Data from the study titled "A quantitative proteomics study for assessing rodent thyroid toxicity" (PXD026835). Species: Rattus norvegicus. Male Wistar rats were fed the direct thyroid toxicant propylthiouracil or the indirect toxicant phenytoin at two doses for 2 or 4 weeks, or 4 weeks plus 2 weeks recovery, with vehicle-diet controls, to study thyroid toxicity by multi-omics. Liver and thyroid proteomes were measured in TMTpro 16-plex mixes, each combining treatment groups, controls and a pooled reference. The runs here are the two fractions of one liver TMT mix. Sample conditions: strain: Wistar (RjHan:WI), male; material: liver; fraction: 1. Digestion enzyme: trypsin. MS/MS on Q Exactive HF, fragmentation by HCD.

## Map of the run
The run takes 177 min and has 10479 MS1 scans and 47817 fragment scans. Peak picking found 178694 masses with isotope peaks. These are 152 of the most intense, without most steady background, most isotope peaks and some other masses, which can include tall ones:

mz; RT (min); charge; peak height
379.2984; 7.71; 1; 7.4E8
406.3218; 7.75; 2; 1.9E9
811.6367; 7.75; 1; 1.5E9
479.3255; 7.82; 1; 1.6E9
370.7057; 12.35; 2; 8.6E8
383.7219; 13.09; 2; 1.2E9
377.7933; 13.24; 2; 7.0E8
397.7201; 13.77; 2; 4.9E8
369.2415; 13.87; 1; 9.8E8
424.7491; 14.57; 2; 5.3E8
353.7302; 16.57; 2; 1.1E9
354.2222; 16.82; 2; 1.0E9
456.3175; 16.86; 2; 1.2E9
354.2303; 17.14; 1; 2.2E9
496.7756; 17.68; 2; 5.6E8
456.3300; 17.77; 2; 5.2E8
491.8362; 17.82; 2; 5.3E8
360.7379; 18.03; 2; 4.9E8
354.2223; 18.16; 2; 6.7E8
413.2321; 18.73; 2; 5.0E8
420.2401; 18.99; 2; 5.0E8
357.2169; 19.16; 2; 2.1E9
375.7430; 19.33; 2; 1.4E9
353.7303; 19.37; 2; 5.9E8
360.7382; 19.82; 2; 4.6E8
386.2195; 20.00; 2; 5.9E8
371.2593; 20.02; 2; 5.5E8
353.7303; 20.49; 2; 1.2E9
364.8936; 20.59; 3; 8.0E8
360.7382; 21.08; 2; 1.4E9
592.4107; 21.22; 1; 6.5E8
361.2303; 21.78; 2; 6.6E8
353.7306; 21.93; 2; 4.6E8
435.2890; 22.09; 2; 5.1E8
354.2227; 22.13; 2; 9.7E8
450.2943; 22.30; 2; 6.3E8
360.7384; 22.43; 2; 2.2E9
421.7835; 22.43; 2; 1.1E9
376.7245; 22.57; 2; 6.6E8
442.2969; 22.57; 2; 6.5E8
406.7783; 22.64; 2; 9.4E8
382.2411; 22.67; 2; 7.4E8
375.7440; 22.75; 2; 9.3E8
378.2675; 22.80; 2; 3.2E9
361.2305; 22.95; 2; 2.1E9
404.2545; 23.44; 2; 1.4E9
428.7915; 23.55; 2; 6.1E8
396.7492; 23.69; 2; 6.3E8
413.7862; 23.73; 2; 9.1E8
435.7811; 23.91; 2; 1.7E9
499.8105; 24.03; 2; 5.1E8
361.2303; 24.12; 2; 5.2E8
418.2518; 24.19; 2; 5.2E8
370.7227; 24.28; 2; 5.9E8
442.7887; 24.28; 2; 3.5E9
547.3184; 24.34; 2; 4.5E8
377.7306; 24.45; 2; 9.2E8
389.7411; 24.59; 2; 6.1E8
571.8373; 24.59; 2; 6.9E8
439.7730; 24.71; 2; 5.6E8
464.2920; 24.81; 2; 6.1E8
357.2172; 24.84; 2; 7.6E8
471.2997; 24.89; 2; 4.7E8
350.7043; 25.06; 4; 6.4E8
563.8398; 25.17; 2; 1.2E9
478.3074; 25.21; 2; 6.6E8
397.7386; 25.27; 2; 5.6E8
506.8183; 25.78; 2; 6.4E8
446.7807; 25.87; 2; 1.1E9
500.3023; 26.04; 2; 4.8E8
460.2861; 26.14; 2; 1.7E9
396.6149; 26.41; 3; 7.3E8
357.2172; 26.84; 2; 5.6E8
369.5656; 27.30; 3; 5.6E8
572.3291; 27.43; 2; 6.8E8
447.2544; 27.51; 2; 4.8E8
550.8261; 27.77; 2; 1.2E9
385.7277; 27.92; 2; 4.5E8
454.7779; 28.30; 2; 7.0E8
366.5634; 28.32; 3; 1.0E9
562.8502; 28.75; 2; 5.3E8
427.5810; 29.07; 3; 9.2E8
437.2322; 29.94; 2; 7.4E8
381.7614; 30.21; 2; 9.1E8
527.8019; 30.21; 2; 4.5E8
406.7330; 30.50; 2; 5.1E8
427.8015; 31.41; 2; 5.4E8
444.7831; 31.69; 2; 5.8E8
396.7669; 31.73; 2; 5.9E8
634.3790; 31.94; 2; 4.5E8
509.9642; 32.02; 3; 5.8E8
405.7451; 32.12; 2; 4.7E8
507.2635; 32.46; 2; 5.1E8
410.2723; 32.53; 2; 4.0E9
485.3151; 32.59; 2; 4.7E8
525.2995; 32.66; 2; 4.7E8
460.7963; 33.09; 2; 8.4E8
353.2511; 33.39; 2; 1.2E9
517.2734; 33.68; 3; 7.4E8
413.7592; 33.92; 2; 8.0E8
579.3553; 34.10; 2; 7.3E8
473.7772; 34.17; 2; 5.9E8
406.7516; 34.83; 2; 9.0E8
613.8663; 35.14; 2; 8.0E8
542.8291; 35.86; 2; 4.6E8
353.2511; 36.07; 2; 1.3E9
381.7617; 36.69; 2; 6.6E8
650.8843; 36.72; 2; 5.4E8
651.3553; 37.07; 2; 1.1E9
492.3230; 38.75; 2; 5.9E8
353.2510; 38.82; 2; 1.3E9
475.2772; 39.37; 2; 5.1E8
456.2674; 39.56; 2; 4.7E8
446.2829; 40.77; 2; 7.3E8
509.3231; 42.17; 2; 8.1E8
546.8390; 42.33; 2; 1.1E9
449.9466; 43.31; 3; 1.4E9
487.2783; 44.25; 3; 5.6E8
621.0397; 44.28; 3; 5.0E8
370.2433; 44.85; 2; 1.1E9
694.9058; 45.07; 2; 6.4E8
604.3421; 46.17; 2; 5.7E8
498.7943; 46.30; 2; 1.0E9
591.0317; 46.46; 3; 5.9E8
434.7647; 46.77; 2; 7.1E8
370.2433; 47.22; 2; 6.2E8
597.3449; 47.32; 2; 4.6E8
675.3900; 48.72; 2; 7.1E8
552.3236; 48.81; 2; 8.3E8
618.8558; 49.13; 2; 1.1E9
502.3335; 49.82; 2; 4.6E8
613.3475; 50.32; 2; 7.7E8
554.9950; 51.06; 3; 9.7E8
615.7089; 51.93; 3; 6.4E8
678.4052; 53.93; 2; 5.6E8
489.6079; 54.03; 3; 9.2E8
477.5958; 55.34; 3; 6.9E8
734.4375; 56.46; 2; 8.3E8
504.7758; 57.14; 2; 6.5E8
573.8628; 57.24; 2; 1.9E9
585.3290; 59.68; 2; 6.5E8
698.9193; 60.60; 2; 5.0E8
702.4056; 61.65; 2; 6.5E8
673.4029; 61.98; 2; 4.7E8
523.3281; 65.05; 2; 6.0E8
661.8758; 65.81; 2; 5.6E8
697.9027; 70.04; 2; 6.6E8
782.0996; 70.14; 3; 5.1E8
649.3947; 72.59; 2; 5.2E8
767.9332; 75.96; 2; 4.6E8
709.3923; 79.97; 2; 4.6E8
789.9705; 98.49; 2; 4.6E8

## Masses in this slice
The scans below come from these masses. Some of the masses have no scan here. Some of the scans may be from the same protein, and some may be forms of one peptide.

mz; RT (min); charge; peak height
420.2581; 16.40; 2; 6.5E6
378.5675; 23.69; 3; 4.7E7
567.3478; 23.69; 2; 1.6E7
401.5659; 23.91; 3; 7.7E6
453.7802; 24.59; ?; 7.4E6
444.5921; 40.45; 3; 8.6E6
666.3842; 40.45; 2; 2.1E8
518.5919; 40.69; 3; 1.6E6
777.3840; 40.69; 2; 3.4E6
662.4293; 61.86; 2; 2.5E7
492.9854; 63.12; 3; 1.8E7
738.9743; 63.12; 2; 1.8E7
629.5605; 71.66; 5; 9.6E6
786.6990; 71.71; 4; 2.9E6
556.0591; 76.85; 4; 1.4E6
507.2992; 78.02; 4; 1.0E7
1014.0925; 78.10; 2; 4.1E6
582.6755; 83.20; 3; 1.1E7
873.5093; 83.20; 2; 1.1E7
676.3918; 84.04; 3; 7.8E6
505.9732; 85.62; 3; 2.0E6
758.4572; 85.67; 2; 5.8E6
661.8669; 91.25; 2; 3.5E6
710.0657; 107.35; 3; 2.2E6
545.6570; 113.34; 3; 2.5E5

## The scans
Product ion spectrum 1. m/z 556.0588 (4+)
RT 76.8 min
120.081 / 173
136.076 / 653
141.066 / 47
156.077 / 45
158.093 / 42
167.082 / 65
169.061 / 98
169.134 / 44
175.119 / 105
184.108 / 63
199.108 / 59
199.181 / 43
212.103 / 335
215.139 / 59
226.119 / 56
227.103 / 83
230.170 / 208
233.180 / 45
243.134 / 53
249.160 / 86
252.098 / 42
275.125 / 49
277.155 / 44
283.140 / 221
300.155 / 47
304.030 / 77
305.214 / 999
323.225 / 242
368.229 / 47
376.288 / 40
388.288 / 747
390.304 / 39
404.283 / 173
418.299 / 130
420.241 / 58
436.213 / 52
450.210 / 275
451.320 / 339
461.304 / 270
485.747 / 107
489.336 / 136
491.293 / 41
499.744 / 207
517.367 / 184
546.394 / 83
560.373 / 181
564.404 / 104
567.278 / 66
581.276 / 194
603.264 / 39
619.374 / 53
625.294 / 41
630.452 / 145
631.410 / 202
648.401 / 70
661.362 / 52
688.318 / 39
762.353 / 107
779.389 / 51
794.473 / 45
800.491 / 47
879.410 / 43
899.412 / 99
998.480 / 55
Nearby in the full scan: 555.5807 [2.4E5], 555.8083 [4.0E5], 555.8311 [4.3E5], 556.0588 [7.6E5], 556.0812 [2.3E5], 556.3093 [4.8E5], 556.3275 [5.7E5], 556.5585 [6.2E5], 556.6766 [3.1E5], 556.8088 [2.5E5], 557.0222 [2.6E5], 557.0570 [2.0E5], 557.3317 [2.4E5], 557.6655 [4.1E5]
Candidate sequences: not identified

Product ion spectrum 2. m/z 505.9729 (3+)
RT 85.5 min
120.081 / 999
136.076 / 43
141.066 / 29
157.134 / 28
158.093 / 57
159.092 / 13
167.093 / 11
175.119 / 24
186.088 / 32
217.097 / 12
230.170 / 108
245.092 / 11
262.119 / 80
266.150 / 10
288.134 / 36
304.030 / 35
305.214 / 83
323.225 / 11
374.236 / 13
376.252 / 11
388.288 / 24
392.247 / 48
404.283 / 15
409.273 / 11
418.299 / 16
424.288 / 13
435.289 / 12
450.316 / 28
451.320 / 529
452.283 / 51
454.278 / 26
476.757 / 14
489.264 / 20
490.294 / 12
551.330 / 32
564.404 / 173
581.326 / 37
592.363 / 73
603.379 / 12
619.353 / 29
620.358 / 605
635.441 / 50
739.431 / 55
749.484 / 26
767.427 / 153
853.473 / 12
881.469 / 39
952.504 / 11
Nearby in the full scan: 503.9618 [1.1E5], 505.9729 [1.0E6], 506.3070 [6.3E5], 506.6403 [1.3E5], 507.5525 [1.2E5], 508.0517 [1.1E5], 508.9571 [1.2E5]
Candidate sequences:
#1 (tmtpro)-SDLFNALK(tmtpro), probability 99%
Marked peaks:
immonium F: 120.081
internal NA-CO: 158.093
internal NA: 186.088
internal FN: 262.119
tag ion: 305.214
b1: 392.247
y1: 451.320
b2-H2O: 489.264
y2: 564.404
a3: 592.363
b3: 620.358
y3: 635.441
a4: 739.431
y4: 749.484
b4: 767.427
a5: 853.473
b5: 881.469
b6: 952.504

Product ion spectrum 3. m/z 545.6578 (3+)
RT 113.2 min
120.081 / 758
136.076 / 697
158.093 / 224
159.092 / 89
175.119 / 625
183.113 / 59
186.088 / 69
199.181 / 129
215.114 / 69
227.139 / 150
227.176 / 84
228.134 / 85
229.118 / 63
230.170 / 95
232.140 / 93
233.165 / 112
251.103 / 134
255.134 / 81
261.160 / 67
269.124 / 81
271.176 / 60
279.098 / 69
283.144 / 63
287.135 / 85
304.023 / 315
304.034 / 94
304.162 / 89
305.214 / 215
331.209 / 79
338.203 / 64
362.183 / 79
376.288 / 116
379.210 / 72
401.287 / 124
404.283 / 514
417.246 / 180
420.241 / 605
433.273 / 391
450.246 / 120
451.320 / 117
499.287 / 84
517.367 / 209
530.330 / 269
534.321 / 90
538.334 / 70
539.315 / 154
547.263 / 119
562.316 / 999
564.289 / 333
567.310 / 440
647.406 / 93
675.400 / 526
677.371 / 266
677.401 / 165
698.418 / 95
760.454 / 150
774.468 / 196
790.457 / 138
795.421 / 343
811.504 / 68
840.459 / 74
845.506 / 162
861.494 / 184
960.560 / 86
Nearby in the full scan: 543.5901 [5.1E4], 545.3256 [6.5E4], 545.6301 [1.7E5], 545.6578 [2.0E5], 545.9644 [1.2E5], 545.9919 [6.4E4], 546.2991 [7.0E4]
Candidate sequences:
#1 (tmtpro)-QEIVALLNAFGR, probability 99%
Marked peaks:
immonium F: 120.081
y1-NH3: 158.093
y1: 175.119
internal NA: 186.088
internal LL-CO: 199.181
y2-NH3: 215.114
internal LL: 227.176
internal LN: 228.134
y2: 232.140
tag ion: 305.214
y3-NH3: 362.183
y3: 379.210
b1: 433.273
y4: 450.246
a2: 534.321
y5-NH3: 547.263
b2: 562.316
y5: 564.289
a3: 647.406
b3: 675.400
y6: 677.371
b4: 774.468
y7: 790.457
b5: 845.506
y8: 861.494
y9: 960.560
Further peaks fit a co-eluting peptide: (tmtpro)-DFIDYFLIER/3 at m/z 545.63, with y2 304.162, y3 417.246, y4 530.330, b2 567.310, y5 677.401, b4 795.421, y6 840.459

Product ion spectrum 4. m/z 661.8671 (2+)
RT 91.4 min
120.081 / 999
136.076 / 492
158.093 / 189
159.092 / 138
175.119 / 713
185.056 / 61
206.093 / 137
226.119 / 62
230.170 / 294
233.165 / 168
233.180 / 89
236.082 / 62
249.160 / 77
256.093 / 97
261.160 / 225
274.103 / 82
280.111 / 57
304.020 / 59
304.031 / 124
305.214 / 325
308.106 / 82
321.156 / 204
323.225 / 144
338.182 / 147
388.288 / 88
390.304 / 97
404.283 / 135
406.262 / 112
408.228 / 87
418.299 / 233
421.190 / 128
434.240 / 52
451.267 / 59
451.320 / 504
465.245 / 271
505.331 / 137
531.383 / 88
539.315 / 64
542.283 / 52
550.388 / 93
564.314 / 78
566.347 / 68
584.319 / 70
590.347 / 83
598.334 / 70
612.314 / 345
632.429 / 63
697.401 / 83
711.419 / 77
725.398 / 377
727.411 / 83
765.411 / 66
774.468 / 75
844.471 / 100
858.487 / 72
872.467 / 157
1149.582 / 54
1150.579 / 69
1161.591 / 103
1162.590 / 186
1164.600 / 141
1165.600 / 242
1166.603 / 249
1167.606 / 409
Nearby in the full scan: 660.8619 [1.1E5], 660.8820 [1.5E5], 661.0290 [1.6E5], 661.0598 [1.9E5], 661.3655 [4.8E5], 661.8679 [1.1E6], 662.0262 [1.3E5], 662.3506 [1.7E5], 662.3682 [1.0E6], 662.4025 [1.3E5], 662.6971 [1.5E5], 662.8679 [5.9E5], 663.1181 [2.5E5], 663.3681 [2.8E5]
Candidate sequences:
#1 (tmtpro)-C(cam)FLFIYR, probability 99%
Marked peaks:
immonium F: 120.081
immonium Y: 136.076
y1-NH3: 158.093
y1: 175.119
internal FL-CO: 233.165
internal FL: 261.160
tag ion: 305.214
y2-NH3: 321.156
y2: 338.182
internal FLF: 408.228
y3-NH3: 434.240
y3: 451.267
b1: 465.245
a2: 584.319
y4: 598.334
b2: 612.314
a3: 697.401
y5: 711.419
b3: 725.398
a4: 844.471
y6: 858.487
b4: 872.467

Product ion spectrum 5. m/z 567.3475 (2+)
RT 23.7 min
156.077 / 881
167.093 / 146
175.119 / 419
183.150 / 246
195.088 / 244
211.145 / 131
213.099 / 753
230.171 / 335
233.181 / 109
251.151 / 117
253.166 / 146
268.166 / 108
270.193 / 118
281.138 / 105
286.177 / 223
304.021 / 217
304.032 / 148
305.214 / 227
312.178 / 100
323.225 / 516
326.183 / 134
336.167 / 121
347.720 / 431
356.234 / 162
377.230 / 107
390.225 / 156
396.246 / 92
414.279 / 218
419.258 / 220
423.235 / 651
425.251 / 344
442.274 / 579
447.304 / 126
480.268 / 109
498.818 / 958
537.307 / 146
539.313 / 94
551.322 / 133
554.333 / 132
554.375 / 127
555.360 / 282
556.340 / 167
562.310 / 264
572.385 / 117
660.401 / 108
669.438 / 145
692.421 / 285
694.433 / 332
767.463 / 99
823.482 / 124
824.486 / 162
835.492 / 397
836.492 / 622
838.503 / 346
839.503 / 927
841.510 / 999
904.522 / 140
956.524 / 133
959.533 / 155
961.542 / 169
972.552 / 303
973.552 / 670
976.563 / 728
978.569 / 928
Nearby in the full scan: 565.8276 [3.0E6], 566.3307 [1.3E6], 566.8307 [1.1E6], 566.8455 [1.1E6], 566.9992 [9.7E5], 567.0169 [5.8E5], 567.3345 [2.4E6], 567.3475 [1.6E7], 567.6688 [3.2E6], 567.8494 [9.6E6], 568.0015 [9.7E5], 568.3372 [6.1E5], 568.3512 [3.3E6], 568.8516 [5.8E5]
Candidate sequences:
#1 (tmtpro)-HLRPLGH, probability 99%
Marked peaks:
y1: 156.077
y2-H2O: 195.088
y2: 213.099
internal PLG: 268.166
tag ion: 305.214
y3: 326.183
b4-NH3++: 396.246
a1: 414.279
y4: 423.235
b1: 442.274
b2: 555.360
y5-NH3: 562.310
y6: 692.421
b3-NH3: 694.433

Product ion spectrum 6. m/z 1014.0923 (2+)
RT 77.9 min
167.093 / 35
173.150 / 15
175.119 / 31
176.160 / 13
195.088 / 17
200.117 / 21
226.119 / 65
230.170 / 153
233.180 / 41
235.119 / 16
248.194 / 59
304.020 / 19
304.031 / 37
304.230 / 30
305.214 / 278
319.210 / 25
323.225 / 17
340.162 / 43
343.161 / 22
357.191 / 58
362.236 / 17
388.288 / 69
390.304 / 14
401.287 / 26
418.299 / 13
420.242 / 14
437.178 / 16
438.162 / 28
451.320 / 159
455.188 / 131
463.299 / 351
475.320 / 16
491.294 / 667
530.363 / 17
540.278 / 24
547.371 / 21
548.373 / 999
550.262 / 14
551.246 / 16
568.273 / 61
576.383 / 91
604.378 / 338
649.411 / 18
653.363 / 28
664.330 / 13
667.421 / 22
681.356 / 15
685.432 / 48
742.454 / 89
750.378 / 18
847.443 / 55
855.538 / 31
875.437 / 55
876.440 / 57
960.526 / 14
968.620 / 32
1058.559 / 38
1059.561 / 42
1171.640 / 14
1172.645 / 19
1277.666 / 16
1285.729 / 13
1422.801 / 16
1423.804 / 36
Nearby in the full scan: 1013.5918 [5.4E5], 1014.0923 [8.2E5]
Candidate sequences:
#1 (tmtpro)-WIPQNDLLGHPK(tmtpro) selected as M+1, probability 35%
#2 (tmtpro)-WLPQNDLLGHPK(tmtpro) selected as M+1, probability 30%
#3 (tmtpro)-WLPQNDILGHPK(tmtpro) selected as M+1, probability 30%
I/L variants: identical fragment masses.
Marked peaks under the best match:
internal GH-CO: 167.093
internal GH: 195.088
internal PQ: 226.119
internal HP: 235.119
tag ion: 305.214
internal PQN: 340.162
internal NDL: 343.161
y1: 451.320
internal PQND: 455.188
a1: 463.299
b1: 491.294
y2-H2O: 530.363
y2: 548.373
internal PQNDL: 568.273
a2: 576.383
b2: 604.378
y3-H2O: 667.421
internal PQNDLL: 681.356
y3: 685.432
y4: 742.454
y5: 855.538
y6: 968.620
b6: 1058.559
b6 iso1: 1059.561
b7: 1171.640
b7 iso1: 1172.645
y10: 1422.801
y10 iso1: 1423.804

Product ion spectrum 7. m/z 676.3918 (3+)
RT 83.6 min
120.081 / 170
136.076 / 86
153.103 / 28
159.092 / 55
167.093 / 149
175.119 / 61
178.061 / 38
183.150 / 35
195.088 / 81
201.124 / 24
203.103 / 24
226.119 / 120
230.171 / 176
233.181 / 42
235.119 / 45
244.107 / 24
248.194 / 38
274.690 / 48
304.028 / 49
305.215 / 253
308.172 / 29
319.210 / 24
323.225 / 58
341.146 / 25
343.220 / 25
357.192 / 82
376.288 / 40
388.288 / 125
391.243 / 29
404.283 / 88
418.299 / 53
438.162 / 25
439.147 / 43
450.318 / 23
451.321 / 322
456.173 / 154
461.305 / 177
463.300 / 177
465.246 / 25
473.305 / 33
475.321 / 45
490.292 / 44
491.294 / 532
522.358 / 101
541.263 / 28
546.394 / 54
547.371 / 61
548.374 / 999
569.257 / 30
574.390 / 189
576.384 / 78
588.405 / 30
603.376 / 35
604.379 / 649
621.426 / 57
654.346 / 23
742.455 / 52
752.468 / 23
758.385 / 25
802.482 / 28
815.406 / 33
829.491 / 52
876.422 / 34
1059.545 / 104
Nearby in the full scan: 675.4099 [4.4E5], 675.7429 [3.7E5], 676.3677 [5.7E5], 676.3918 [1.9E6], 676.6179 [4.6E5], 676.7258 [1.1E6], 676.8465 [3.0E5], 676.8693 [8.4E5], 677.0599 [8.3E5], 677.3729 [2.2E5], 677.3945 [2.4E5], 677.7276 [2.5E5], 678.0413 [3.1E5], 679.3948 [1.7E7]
Candidate sequences:
#1 (tmtpro)-WIPQN(deam)DLLGHPK(tmtpro), probability 30%
#2 (tmtpro)-WLPQN(deam)DLLGHPK(tmtpro), probability 30%
#3 (tmtpro)-WLPQN(deam)DILGHPK(tmtpro), probability 30%
I/L variants: identical fragment masses.
Marked peaks under the best match:
immonium W: 159.092
internal GH-CO: 167.093
internal GH: 195.088
internal PQ: 226.119
internal HP: 235.119
y2++: 274.690
tag ion: 305.215
internal LGH: 308.172
internal PQN(deam): 341.146
y3++: 343.220
y1: 451.321
internal PQN(deam)D: 456.173
a1: 463.300
b1: 491.294
y2: 548.374
internal PQN(deam)DL: 569.257
a2: 576.384
b2: 604.379
y4: 742.455
b4: 829.491
b6: 1059.545

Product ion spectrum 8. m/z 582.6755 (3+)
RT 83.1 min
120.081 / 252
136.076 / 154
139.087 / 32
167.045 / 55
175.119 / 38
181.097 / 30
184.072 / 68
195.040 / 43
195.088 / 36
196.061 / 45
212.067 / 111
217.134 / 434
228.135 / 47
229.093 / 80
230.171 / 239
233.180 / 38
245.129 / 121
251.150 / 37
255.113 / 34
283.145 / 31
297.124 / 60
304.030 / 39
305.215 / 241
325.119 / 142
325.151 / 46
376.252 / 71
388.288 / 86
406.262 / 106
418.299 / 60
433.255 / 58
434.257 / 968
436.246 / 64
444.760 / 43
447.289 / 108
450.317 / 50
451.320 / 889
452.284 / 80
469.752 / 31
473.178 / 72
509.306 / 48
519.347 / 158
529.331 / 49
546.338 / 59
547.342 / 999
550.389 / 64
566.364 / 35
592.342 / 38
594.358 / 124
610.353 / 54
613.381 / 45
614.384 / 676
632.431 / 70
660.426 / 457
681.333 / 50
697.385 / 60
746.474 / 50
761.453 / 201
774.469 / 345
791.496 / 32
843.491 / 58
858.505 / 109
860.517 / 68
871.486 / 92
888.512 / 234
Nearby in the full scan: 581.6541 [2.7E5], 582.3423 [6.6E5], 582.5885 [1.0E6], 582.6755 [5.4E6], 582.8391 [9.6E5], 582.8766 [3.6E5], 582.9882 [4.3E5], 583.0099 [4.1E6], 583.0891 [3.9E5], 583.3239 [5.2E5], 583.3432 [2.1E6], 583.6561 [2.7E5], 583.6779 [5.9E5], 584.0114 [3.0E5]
Candidate sequences:
#1 (tmtpro)-EIINNPFYK(tmtpro), probability 99%
Marked peaks:
immonium F: 120.081
immonium Y: 136.076
internal PF-CO: 217.134
internal IN: 228.135
internal NN: 229.093
internal PF: 245.129
tag ion: 305.215
a1: 406.262
b1: 434.257
y1: 451.320
a2: 519.347
b2-H2O: 529.331
b2: 547.342
y2: 614.384
a3: 632.431
b3: 660.426
a4: 746.474
y3: 761.453
b4: 774.469
y4: 858.505
a5: 860.517
b5-NH3: 871.486
b5: 888.512

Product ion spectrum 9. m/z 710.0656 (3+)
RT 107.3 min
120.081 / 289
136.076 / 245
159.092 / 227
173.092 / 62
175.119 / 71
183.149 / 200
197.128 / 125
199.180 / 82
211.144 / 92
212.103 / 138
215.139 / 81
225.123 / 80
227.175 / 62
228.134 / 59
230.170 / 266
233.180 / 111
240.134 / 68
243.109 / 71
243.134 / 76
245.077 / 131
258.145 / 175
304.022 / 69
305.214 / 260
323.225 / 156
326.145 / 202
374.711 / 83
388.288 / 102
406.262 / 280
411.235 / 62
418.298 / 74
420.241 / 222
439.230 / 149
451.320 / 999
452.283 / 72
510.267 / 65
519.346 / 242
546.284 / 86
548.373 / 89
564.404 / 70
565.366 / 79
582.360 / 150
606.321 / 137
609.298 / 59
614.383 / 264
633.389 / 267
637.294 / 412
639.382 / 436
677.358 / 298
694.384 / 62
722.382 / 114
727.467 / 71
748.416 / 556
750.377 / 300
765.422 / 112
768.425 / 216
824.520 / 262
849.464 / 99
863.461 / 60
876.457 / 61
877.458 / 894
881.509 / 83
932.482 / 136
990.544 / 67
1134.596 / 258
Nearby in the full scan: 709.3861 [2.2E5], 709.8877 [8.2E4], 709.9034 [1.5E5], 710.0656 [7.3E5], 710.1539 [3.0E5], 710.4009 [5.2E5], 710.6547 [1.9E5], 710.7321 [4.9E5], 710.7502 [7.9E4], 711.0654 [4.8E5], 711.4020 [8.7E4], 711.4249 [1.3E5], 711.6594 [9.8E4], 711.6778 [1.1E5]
Candidate sequences: no peptide assigned

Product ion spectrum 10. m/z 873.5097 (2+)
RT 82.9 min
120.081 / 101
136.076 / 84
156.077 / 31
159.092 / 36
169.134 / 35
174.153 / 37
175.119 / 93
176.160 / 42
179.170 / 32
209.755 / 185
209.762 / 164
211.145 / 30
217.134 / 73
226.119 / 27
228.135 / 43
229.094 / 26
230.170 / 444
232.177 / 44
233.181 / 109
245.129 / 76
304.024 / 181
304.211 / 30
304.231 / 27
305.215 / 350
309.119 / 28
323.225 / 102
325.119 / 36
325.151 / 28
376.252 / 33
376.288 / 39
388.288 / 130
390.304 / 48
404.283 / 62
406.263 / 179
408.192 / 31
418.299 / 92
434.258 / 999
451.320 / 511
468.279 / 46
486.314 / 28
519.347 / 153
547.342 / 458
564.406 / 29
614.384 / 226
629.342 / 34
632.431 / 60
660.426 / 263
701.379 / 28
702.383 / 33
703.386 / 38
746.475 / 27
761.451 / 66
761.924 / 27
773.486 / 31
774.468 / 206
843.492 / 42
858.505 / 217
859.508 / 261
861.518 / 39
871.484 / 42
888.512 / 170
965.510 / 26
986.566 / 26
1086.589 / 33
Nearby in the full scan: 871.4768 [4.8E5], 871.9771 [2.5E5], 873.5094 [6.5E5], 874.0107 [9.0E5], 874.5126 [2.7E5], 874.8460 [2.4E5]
The same neutral mass as scan 8, in a different charge state and at about the same time. Recurring here: that scan's b2, b3, b4, b5, y1, y2, y3 and y4.
Candidate sequences:
#1 (tmtpro)-EIINNPFYK(tmtpro), probability 99%
Marked peaks:
immonium F: 120.081
immonium Y: 136.076
internal PF-CO: 217.134
internal IN: 228.135
internal NN: 229.094
internal PF: 245.129
tag ion: 305.215
a1: 406.263
internal PFY: 408.192
b1: 434.258
y1: 451.320
a2: 519.347
b2: 547.342
y2: 614.384
a3: 632.431
b3: 660.426
a4: 746.475
y3: 761.451
b4: 774.468
y4: 858.505
b5-NH3: 871.484
b5: 888.512
y6: 1086.589

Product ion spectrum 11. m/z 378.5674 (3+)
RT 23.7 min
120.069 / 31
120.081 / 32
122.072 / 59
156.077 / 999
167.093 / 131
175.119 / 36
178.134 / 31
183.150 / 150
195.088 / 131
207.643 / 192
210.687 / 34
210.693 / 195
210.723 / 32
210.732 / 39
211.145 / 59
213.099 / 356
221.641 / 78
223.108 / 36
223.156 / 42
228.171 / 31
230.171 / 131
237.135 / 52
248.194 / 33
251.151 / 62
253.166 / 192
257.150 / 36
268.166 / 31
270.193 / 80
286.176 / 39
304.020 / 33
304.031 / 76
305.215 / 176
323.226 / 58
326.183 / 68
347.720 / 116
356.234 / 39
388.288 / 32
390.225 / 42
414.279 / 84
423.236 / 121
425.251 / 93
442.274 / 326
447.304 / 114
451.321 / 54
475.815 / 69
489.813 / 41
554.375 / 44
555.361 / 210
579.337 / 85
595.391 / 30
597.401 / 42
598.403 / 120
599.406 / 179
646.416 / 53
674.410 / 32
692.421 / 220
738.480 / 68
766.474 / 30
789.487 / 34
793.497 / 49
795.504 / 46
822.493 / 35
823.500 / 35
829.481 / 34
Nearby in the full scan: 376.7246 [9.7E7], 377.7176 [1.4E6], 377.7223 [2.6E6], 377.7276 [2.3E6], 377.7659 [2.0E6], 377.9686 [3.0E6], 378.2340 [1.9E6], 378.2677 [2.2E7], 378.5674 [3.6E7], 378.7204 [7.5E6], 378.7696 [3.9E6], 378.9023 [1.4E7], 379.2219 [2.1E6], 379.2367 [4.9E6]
The same neutral mass as scan 5, in a different charge state and at about the same time. Recurring here: that scan's b1, b2, y1, y2, y3, y4 and y6.
Candidate sequences:
#1 (tmtpro)-HLRPLGH, probability 99%
Marked peaks:
y1: 156.077
internal PL-CO: 183.150
y2-H2O: 195.088
internal PL: 211.145
y2: 213.099
b1++: 221.641
internal PLG: 268.166
internal LR: 270.193
tag ion: 305.215
y3: 326.183
b3-NH3++: 347.720
b3++: 356.234
a1: 414.279
y4: 423.236
b1: 442.274
b6++: 489.813
b2: 555.361
y5: 579.337
y6: 692.421

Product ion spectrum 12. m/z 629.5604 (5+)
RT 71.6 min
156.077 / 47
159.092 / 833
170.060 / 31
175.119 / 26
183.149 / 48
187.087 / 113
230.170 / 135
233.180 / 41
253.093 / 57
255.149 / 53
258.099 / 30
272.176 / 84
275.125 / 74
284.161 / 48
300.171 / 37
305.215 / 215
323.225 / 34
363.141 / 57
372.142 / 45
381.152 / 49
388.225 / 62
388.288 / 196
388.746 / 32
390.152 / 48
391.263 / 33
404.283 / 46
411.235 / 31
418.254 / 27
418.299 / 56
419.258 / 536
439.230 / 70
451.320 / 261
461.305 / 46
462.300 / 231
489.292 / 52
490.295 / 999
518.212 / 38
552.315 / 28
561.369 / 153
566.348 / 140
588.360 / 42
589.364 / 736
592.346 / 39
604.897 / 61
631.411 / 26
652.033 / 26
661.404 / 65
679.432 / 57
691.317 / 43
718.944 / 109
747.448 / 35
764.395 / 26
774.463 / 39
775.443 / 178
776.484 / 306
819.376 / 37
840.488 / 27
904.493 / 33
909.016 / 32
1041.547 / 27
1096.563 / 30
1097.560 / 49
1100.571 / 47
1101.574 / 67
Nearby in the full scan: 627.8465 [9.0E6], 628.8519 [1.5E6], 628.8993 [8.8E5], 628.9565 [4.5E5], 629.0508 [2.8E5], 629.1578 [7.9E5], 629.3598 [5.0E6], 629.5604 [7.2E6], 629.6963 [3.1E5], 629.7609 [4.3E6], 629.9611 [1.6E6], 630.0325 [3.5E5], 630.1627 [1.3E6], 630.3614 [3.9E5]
Candidate sequences:
#1 (tmtpro)-NAVWLSTIHHDQPMK(tmtpro)PLDK(tmtpro) selected as M+1, probability 99%
Marked peaks:
immonium W: 159.092
internal HD: 253.093
internal WL-CO: 272.176
internal HH: 275.125
internal WL: 300.171
tag ion: 305.215
internal HDQ: 381.152
y4++: 388.746
internal HHD: 390.152
a1: 391.263
b1: 419.258
internal STIH: 439.230
y1: 451.320
a2: 462.300
b2: 490.295
internal HHDQ: 518.212
a3: 561.369
y2: 566.348
b3: 589.364
y5++: 604.897
y11+++: 652.033
internal PMK(tmtpro): 661.404
y3: 679.432
y7++: 718.944
a4: 747.448
y8-NH3++: 774.463
b4: 775.443
y4: 776.484
y9++: 840.488
y10++: 909.016

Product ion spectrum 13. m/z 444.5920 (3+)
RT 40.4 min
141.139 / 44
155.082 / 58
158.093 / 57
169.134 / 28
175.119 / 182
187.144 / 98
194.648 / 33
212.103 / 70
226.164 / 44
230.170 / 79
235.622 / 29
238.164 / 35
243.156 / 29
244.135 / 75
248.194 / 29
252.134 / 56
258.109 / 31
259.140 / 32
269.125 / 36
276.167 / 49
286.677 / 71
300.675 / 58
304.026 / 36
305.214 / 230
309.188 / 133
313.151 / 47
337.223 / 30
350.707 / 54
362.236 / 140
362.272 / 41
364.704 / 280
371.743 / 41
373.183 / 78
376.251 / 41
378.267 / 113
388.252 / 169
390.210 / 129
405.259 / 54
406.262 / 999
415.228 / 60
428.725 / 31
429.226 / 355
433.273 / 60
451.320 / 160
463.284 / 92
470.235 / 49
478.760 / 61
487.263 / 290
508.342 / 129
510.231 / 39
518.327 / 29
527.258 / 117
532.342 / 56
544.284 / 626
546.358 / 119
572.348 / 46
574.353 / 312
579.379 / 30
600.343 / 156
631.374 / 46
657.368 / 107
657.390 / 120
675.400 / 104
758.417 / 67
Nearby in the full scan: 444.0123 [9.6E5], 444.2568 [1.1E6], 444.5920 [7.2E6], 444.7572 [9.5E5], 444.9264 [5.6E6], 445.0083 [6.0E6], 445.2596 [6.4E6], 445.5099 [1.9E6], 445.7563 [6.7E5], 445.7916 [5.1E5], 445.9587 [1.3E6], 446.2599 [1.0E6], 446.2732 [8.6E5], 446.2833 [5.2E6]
Candidate sequences:
#1 (tmtpro)-TPATLGPNTR, probability 99%
Marked peaks:
internal GP: 155.082
y1-NH3: 158.093
y1: 175.119
internal PN: 212.103
y4-NH3++: 235.622
y4++: 244.135
y2-NH3: 259.140
internal GPN: 269.125
y2: 276.167
tag ion: 305.214
internal PNT: 313.151
y3-NH3: 373.183
a1: 378.267
y3: 390.210
b1: 406.262
y8++: 415.228
y4-NH3: 470.235
y4: 487.263
y5-NH3: 527.258
y5: 544.284
a3: 546.358
b3: 574.353
y6: 657.368
b4-H2O: 657.390
b4: 675.400
y7: 758.417

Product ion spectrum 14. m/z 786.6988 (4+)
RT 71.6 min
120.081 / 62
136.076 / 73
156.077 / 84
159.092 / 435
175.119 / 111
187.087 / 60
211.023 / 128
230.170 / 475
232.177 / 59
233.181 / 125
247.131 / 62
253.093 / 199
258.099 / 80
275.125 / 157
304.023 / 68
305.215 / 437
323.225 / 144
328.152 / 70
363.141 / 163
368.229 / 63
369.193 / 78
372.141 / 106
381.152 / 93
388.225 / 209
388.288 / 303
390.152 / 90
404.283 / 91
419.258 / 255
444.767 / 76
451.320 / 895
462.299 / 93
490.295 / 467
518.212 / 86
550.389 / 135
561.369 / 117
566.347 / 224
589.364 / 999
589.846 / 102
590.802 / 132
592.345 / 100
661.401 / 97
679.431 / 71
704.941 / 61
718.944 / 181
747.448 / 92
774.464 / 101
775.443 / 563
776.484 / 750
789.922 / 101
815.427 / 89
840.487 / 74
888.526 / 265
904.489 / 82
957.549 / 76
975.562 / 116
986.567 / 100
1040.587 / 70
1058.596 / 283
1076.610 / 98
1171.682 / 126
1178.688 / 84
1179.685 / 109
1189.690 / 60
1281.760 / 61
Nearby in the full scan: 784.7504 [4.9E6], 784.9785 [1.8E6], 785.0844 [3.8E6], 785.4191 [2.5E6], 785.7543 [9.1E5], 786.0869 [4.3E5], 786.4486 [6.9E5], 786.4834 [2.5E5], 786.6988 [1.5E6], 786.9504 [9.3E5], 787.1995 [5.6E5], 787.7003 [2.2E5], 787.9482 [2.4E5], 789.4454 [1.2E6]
Candidate sequences:
#1 (tmtpro)-NAVWLSTIHHDQPMK(tmtpro)PLDK(tmtpro) selected as M+1, probability 99%
Marked peaks:
immonium W: 159.092
internal HH-CO: 247.131
internal HD: 253.093
internal HH: 275.125
tag ion: 305.215
internal HDQ: 381.152
internal HHD: 390.152
b1: 419.258
y1: 451.320
a2: 462.299
b2: 490.295
internal HHDQ: 518.212
a3: 561.369
y2: 566.347
b3: 589.364
internal PMK(tmtpro): 661.401
y3: 679.431
y7++: 718.944
a4: 747.448
y8-NH3++: 774.464
b4: 775.443
y4: 776.484
b11++: 789.922
y9++: 840.487
b5: 888.526
b6-H2O: 957.549
b6: 975.562
internal PMK(tmtpro)PLD: 986.567
b7-H2O: 1058.596
b7: 1076.610
b8-H2O: 1171.682
b8: 1189.690

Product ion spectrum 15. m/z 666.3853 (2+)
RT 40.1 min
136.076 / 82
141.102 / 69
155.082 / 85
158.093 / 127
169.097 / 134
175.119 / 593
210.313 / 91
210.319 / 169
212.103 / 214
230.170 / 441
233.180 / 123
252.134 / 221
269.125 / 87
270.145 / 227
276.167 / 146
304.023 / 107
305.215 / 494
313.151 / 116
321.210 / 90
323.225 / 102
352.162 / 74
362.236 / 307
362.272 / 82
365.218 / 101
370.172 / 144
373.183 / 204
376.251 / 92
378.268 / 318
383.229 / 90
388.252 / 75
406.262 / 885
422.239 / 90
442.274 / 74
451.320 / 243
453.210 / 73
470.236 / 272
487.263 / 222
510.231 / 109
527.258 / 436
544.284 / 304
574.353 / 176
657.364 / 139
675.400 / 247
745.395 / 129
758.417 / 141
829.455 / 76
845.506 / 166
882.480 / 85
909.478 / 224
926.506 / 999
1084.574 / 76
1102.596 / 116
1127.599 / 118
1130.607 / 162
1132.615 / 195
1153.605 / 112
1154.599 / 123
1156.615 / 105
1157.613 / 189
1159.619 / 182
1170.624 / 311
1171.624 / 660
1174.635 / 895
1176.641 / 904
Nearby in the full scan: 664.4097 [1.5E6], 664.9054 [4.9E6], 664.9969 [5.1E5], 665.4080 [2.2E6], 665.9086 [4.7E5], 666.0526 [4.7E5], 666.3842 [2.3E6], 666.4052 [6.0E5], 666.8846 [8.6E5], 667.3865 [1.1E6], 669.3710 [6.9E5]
Same neutral mass as scan 13, in a different charge state and at about the same time. Recurring here: scan 13's b3, b4, y1, y2, y4, y5, y6 and y7.
Candidate sequences:
#1 (tmtpro)-TPATLGPNTR, probability 99%
Marked peaks:
y1-NH3: 158.093
y1: 175.119
internal PAT-H2O: 252.134
internal GPN: 269.125
internal PAT: 270.145
y2: 276.167
tag ion: 305.215
internal PNT: 313.151
internal GPNT: 370.172
y3-NH3: 373.183
a1: 378.268
internal PATL: 383.229
b1: 406.262
y4-NH3: 470.236
y4: 487.263
y5-NH3: 527.258
y5: 544.284
b3: 574.353
y6: 657.364
b4: 675.400
y7: 758.417
y8: 829.455
b6: 845.506
y9-NH3: 909.478
y9: 926.506

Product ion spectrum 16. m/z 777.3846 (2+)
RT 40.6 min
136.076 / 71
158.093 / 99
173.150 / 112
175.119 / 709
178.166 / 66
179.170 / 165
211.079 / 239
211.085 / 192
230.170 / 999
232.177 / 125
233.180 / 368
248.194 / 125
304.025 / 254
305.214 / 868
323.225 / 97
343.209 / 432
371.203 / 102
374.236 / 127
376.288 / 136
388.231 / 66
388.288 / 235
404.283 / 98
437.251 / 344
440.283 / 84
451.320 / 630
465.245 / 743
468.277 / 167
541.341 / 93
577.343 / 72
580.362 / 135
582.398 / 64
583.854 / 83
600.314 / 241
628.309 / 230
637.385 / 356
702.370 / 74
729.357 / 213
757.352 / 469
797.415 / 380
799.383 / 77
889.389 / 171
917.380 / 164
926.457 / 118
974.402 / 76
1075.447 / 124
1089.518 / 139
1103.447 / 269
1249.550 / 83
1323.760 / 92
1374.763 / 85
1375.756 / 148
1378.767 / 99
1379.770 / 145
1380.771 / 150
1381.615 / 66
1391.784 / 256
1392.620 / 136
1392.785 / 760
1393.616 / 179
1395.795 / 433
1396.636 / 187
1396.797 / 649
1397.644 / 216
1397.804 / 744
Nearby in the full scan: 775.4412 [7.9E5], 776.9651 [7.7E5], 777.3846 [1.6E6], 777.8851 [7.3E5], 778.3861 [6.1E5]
Candidate sequences:
#1 (tmtpro)-C(cam)YEC(cam)GEK(tmtpro), probability 99%
Marked peaks:
immonium Y: 136.076
tag ion: 305.214
a1: 437.251
y1: 451.320
b1: 465.245
y2: 580.362
a2: 600.314
b2: 628.309
y3: 637.385
a3: 729.357
b3: 757.352
y4: 797.415
a4: 889.389
b4: 917.380
y5: 926.457
b5: 974.402
a6: 1075.447
y6: 1089.518
b6: 1103.447

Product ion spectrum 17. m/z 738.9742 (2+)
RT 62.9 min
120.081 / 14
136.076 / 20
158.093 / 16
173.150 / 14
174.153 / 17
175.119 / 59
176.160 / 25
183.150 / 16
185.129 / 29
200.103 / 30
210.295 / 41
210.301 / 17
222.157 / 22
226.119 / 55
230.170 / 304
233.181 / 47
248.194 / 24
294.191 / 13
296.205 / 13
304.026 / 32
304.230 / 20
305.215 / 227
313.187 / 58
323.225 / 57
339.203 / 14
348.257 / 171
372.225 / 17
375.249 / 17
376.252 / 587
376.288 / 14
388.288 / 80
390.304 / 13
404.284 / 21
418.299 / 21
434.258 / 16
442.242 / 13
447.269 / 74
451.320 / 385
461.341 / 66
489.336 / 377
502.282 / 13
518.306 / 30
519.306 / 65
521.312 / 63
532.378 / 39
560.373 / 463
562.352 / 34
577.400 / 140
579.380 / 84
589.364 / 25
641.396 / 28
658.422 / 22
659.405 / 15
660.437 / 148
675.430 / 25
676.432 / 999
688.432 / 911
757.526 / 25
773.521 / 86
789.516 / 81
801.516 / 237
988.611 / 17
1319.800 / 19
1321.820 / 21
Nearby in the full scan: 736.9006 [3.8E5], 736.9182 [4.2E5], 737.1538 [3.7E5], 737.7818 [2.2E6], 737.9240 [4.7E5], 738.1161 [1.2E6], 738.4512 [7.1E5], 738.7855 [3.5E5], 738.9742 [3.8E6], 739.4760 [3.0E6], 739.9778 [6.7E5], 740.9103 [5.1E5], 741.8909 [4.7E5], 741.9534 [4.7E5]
Candidate sequences:
#1 (tmtpro)-ALAQIPQK(tmtpro), probability 99%
Marked peaks:
internal LA: 185.129
internal AQ: 200.103
internal PQ: 226.119
tag ion: 305.215
internal LAQ: 313.187
internal QIP: 339.203
a1: 348.257
b1: 376.252
y1: 451.320
a2: 461.341
b2: 489.336
a3: 532.378
b3: 560.373
y2-NH3: 562.352
y2: 579.380
y3-H2O: 658.422
y3-NH3: 659.405
a4: 660.437
y3: 676.432
b4: 688.432
a5: 773.521
y4: 789.516
b5: 801.516
y6: 988.611

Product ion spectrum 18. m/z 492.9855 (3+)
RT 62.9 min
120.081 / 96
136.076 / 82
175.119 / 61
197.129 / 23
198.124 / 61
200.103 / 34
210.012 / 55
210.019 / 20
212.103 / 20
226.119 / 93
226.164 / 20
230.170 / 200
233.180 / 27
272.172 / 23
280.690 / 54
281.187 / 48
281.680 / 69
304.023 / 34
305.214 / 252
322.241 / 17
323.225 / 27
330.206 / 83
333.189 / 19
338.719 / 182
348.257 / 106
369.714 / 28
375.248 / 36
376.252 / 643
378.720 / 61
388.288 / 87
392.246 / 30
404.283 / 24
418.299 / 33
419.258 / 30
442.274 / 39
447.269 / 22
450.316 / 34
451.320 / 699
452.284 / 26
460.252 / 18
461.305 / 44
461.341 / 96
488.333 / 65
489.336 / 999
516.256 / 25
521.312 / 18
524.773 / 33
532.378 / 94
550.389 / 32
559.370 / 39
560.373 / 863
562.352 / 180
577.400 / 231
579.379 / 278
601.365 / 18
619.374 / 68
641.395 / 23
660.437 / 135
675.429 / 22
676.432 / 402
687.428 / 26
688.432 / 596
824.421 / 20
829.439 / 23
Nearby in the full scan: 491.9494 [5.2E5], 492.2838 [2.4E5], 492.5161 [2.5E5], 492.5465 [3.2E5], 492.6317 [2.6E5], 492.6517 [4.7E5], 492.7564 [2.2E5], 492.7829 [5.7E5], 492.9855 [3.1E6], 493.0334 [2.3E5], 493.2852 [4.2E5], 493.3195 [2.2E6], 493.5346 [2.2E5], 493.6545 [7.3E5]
The same neutral mass as scan 17, at another charge and at about the same time. Recurring here: that scan's b1, b2, b3, b4, y1, y2 and y3.
Candidate sequences:
#1 (tmtpro)-ALAQIPQK(tmtpro), probability 99%
Marked peaks:
internal PQ-CO: 198.124
internal AQ: 200.103
internal PQ: 226.119
y1++: 226.164
y2-NH3++: 281.680
tag ion: 305.214
y3-NH3++: 330.206
y3++: 338.719
a1: 348.257
b1: 376.252
y1: 451.320
a2: 461.341
b2: 489.336
a3: 532.378
b3: 560.373
y2-NH3: 562.352
y2: 579.379
a4: 660.437
y3: 676.432
b4: 688.432

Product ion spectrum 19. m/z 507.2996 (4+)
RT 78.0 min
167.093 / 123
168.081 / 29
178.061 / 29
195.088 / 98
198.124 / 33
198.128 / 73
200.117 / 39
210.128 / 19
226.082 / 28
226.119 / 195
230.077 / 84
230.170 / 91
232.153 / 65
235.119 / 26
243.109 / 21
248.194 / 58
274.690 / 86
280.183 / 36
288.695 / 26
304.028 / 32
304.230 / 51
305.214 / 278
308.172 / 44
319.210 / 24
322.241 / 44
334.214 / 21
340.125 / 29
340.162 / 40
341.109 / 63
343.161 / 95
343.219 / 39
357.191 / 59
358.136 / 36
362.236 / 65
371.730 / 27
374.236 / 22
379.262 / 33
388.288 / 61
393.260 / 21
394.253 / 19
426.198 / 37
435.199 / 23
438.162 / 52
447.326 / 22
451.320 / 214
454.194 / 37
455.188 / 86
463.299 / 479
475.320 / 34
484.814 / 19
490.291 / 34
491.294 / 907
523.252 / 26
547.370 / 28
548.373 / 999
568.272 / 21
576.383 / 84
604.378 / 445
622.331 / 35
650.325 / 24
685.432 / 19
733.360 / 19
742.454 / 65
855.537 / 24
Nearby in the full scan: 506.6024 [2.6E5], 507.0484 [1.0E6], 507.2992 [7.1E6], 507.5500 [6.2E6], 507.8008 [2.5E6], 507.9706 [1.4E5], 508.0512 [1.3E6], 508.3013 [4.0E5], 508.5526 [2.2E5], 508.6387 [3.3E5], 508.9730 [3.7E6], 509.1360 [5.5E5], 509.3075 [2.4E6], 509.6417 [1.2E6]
Candidate sequences:
#1 (tmtpro)-WIPQNDLLGHPK(tmtpro), probability 35%
#2 (tmtpro)-WLPQNDLLGHPK(tmtpro), probability 30%
#3 (tmtpro)-WLPQNDILGHPK(tmtpro), probability 30%
I/L variants: identical fragment masses.
Marked peaks under the best match:
internal GH-CO: 167.093
internal GH: 195.088
internal PQ-CO: 198.124
internal PQ: 226.119
internal ND: 230.077
internal HP: 235.119
internal QN: 243.109
y2++: 274.690
tag ion: 305.214
internal LGH: 308.172
internal PQN: 340.162
internal NDL: 343.161
y3++: 343.219
internal QND: 358.136
y4++: 371.730
y1: 451.320
internal PQND: 455.188
a1: 463.299
y6++: 484.814
b1: 491.294
y2: 548.373
internal PQNDL: 568.272
a2: 576.383
b2: 604.378
y3: 685.432
y4: 742.454
y5: 855.537

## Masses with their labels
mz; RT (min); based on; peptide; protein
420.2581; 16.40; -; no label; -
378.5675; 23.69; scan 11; (tmtpro)-HLRPLGH; Ugt2b17 (or a close relative)
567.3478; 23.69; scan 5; (tmtpro)-HLRPLGH; Ugt2b17 (or a close relative)
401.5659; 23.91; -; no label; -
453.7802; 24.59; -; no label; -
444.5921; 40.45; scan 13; (tmtpro)-TPATLGPNTR; Ugt2b17 (or a close relative)
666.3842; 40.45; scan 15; (tmtpro)-TPATLGPNTR; Ugt2b17 (or a close relative)
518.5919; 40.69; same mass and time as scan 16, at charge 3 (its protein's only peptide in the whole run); (tmtpro)-C(cam)YEC(cam)GEK(tmtpro); Srsf7 (rests on one peptide)
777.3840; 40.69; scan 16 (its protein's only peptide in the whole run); (tmtpro)-C(cam)YEC(cam)GEK(tmtpro); Srsf7 (rests on one peptide)
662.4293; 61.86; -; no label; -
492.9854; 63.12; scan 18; (tmtpro)-ALAQIPQK(tmtpro); Ugt2b17 (or a close relative)
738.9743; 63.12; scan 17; (tmtpro)-ALAQIPQK(tmtpro); Ugt2b17 (or a close relative)
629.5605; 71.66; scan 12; (tmtpro)-NAVWLSTIHHDQPMK(tmtpro)PLDK(tmtpro) selected as M+1; Ugt2b17
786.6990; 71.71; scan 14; (tmtpro)-NAVWLSTIHHDQPMK(tmtpro)PLDK(tmtpro) selected as M+1; Ugt2b17
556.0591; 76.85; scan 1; no label; -
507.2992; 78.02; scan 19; (tmtpro)-WIPQNDLLGHPK(tmtpro) (I or L uncertain); Ugt2b17 (or a close relative)
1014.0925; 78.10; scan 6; (tmtpro)-WIPQNDLLGHPK(tmtpro) selected as M+1 (I or L uncertain); Ugt2b17 (or a close relative)
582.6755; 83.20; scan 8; (tmtpro)-EIINNPFYK(tmtpro); Ugt2b17
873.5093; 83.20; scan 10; (tmtpro)-EIINNPFYK(tmtpro); Ugt2b17
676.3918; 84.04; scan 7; (tmtpro)-WIPQN(deam)DLLGHPK(tmtpro) (I or L uncertain); Ugt2b17 (or a close relative)
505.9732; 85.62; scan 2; (tmtpro)-SDLFNALK(tmtpro); Ugt2b17 (or a close relative)
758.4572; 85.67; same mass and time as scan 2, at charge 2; (tmtpro)-SDLFNALK(tmtpro); Ugt2b17 (or a close relative)
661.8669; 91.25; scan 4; (tmtpro)-C(cam)FLFIYR; Ugt2b17 (or a close relative)
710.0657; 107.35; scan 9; no label; -
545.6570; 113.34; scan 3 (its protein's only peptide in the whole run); (tmtpro)-QEIVALLNAFGR; Ero1b (rests on one peptide)

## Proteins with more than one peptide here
- Scans 2, 4, 5, 6, 7, 8, 10, 11, 12, 13, 14, 15, 17, 18 and 19: 8 peptides of UDP-glucuronosyltransferase 2B17 (Ugt2b17, P08542). These scans cover residues 328-335, 344-353, 357-368, 424-440, 442-460, 476-482 and 512-518 of its 530 residues. 6 of the peptides could also come from a close relative.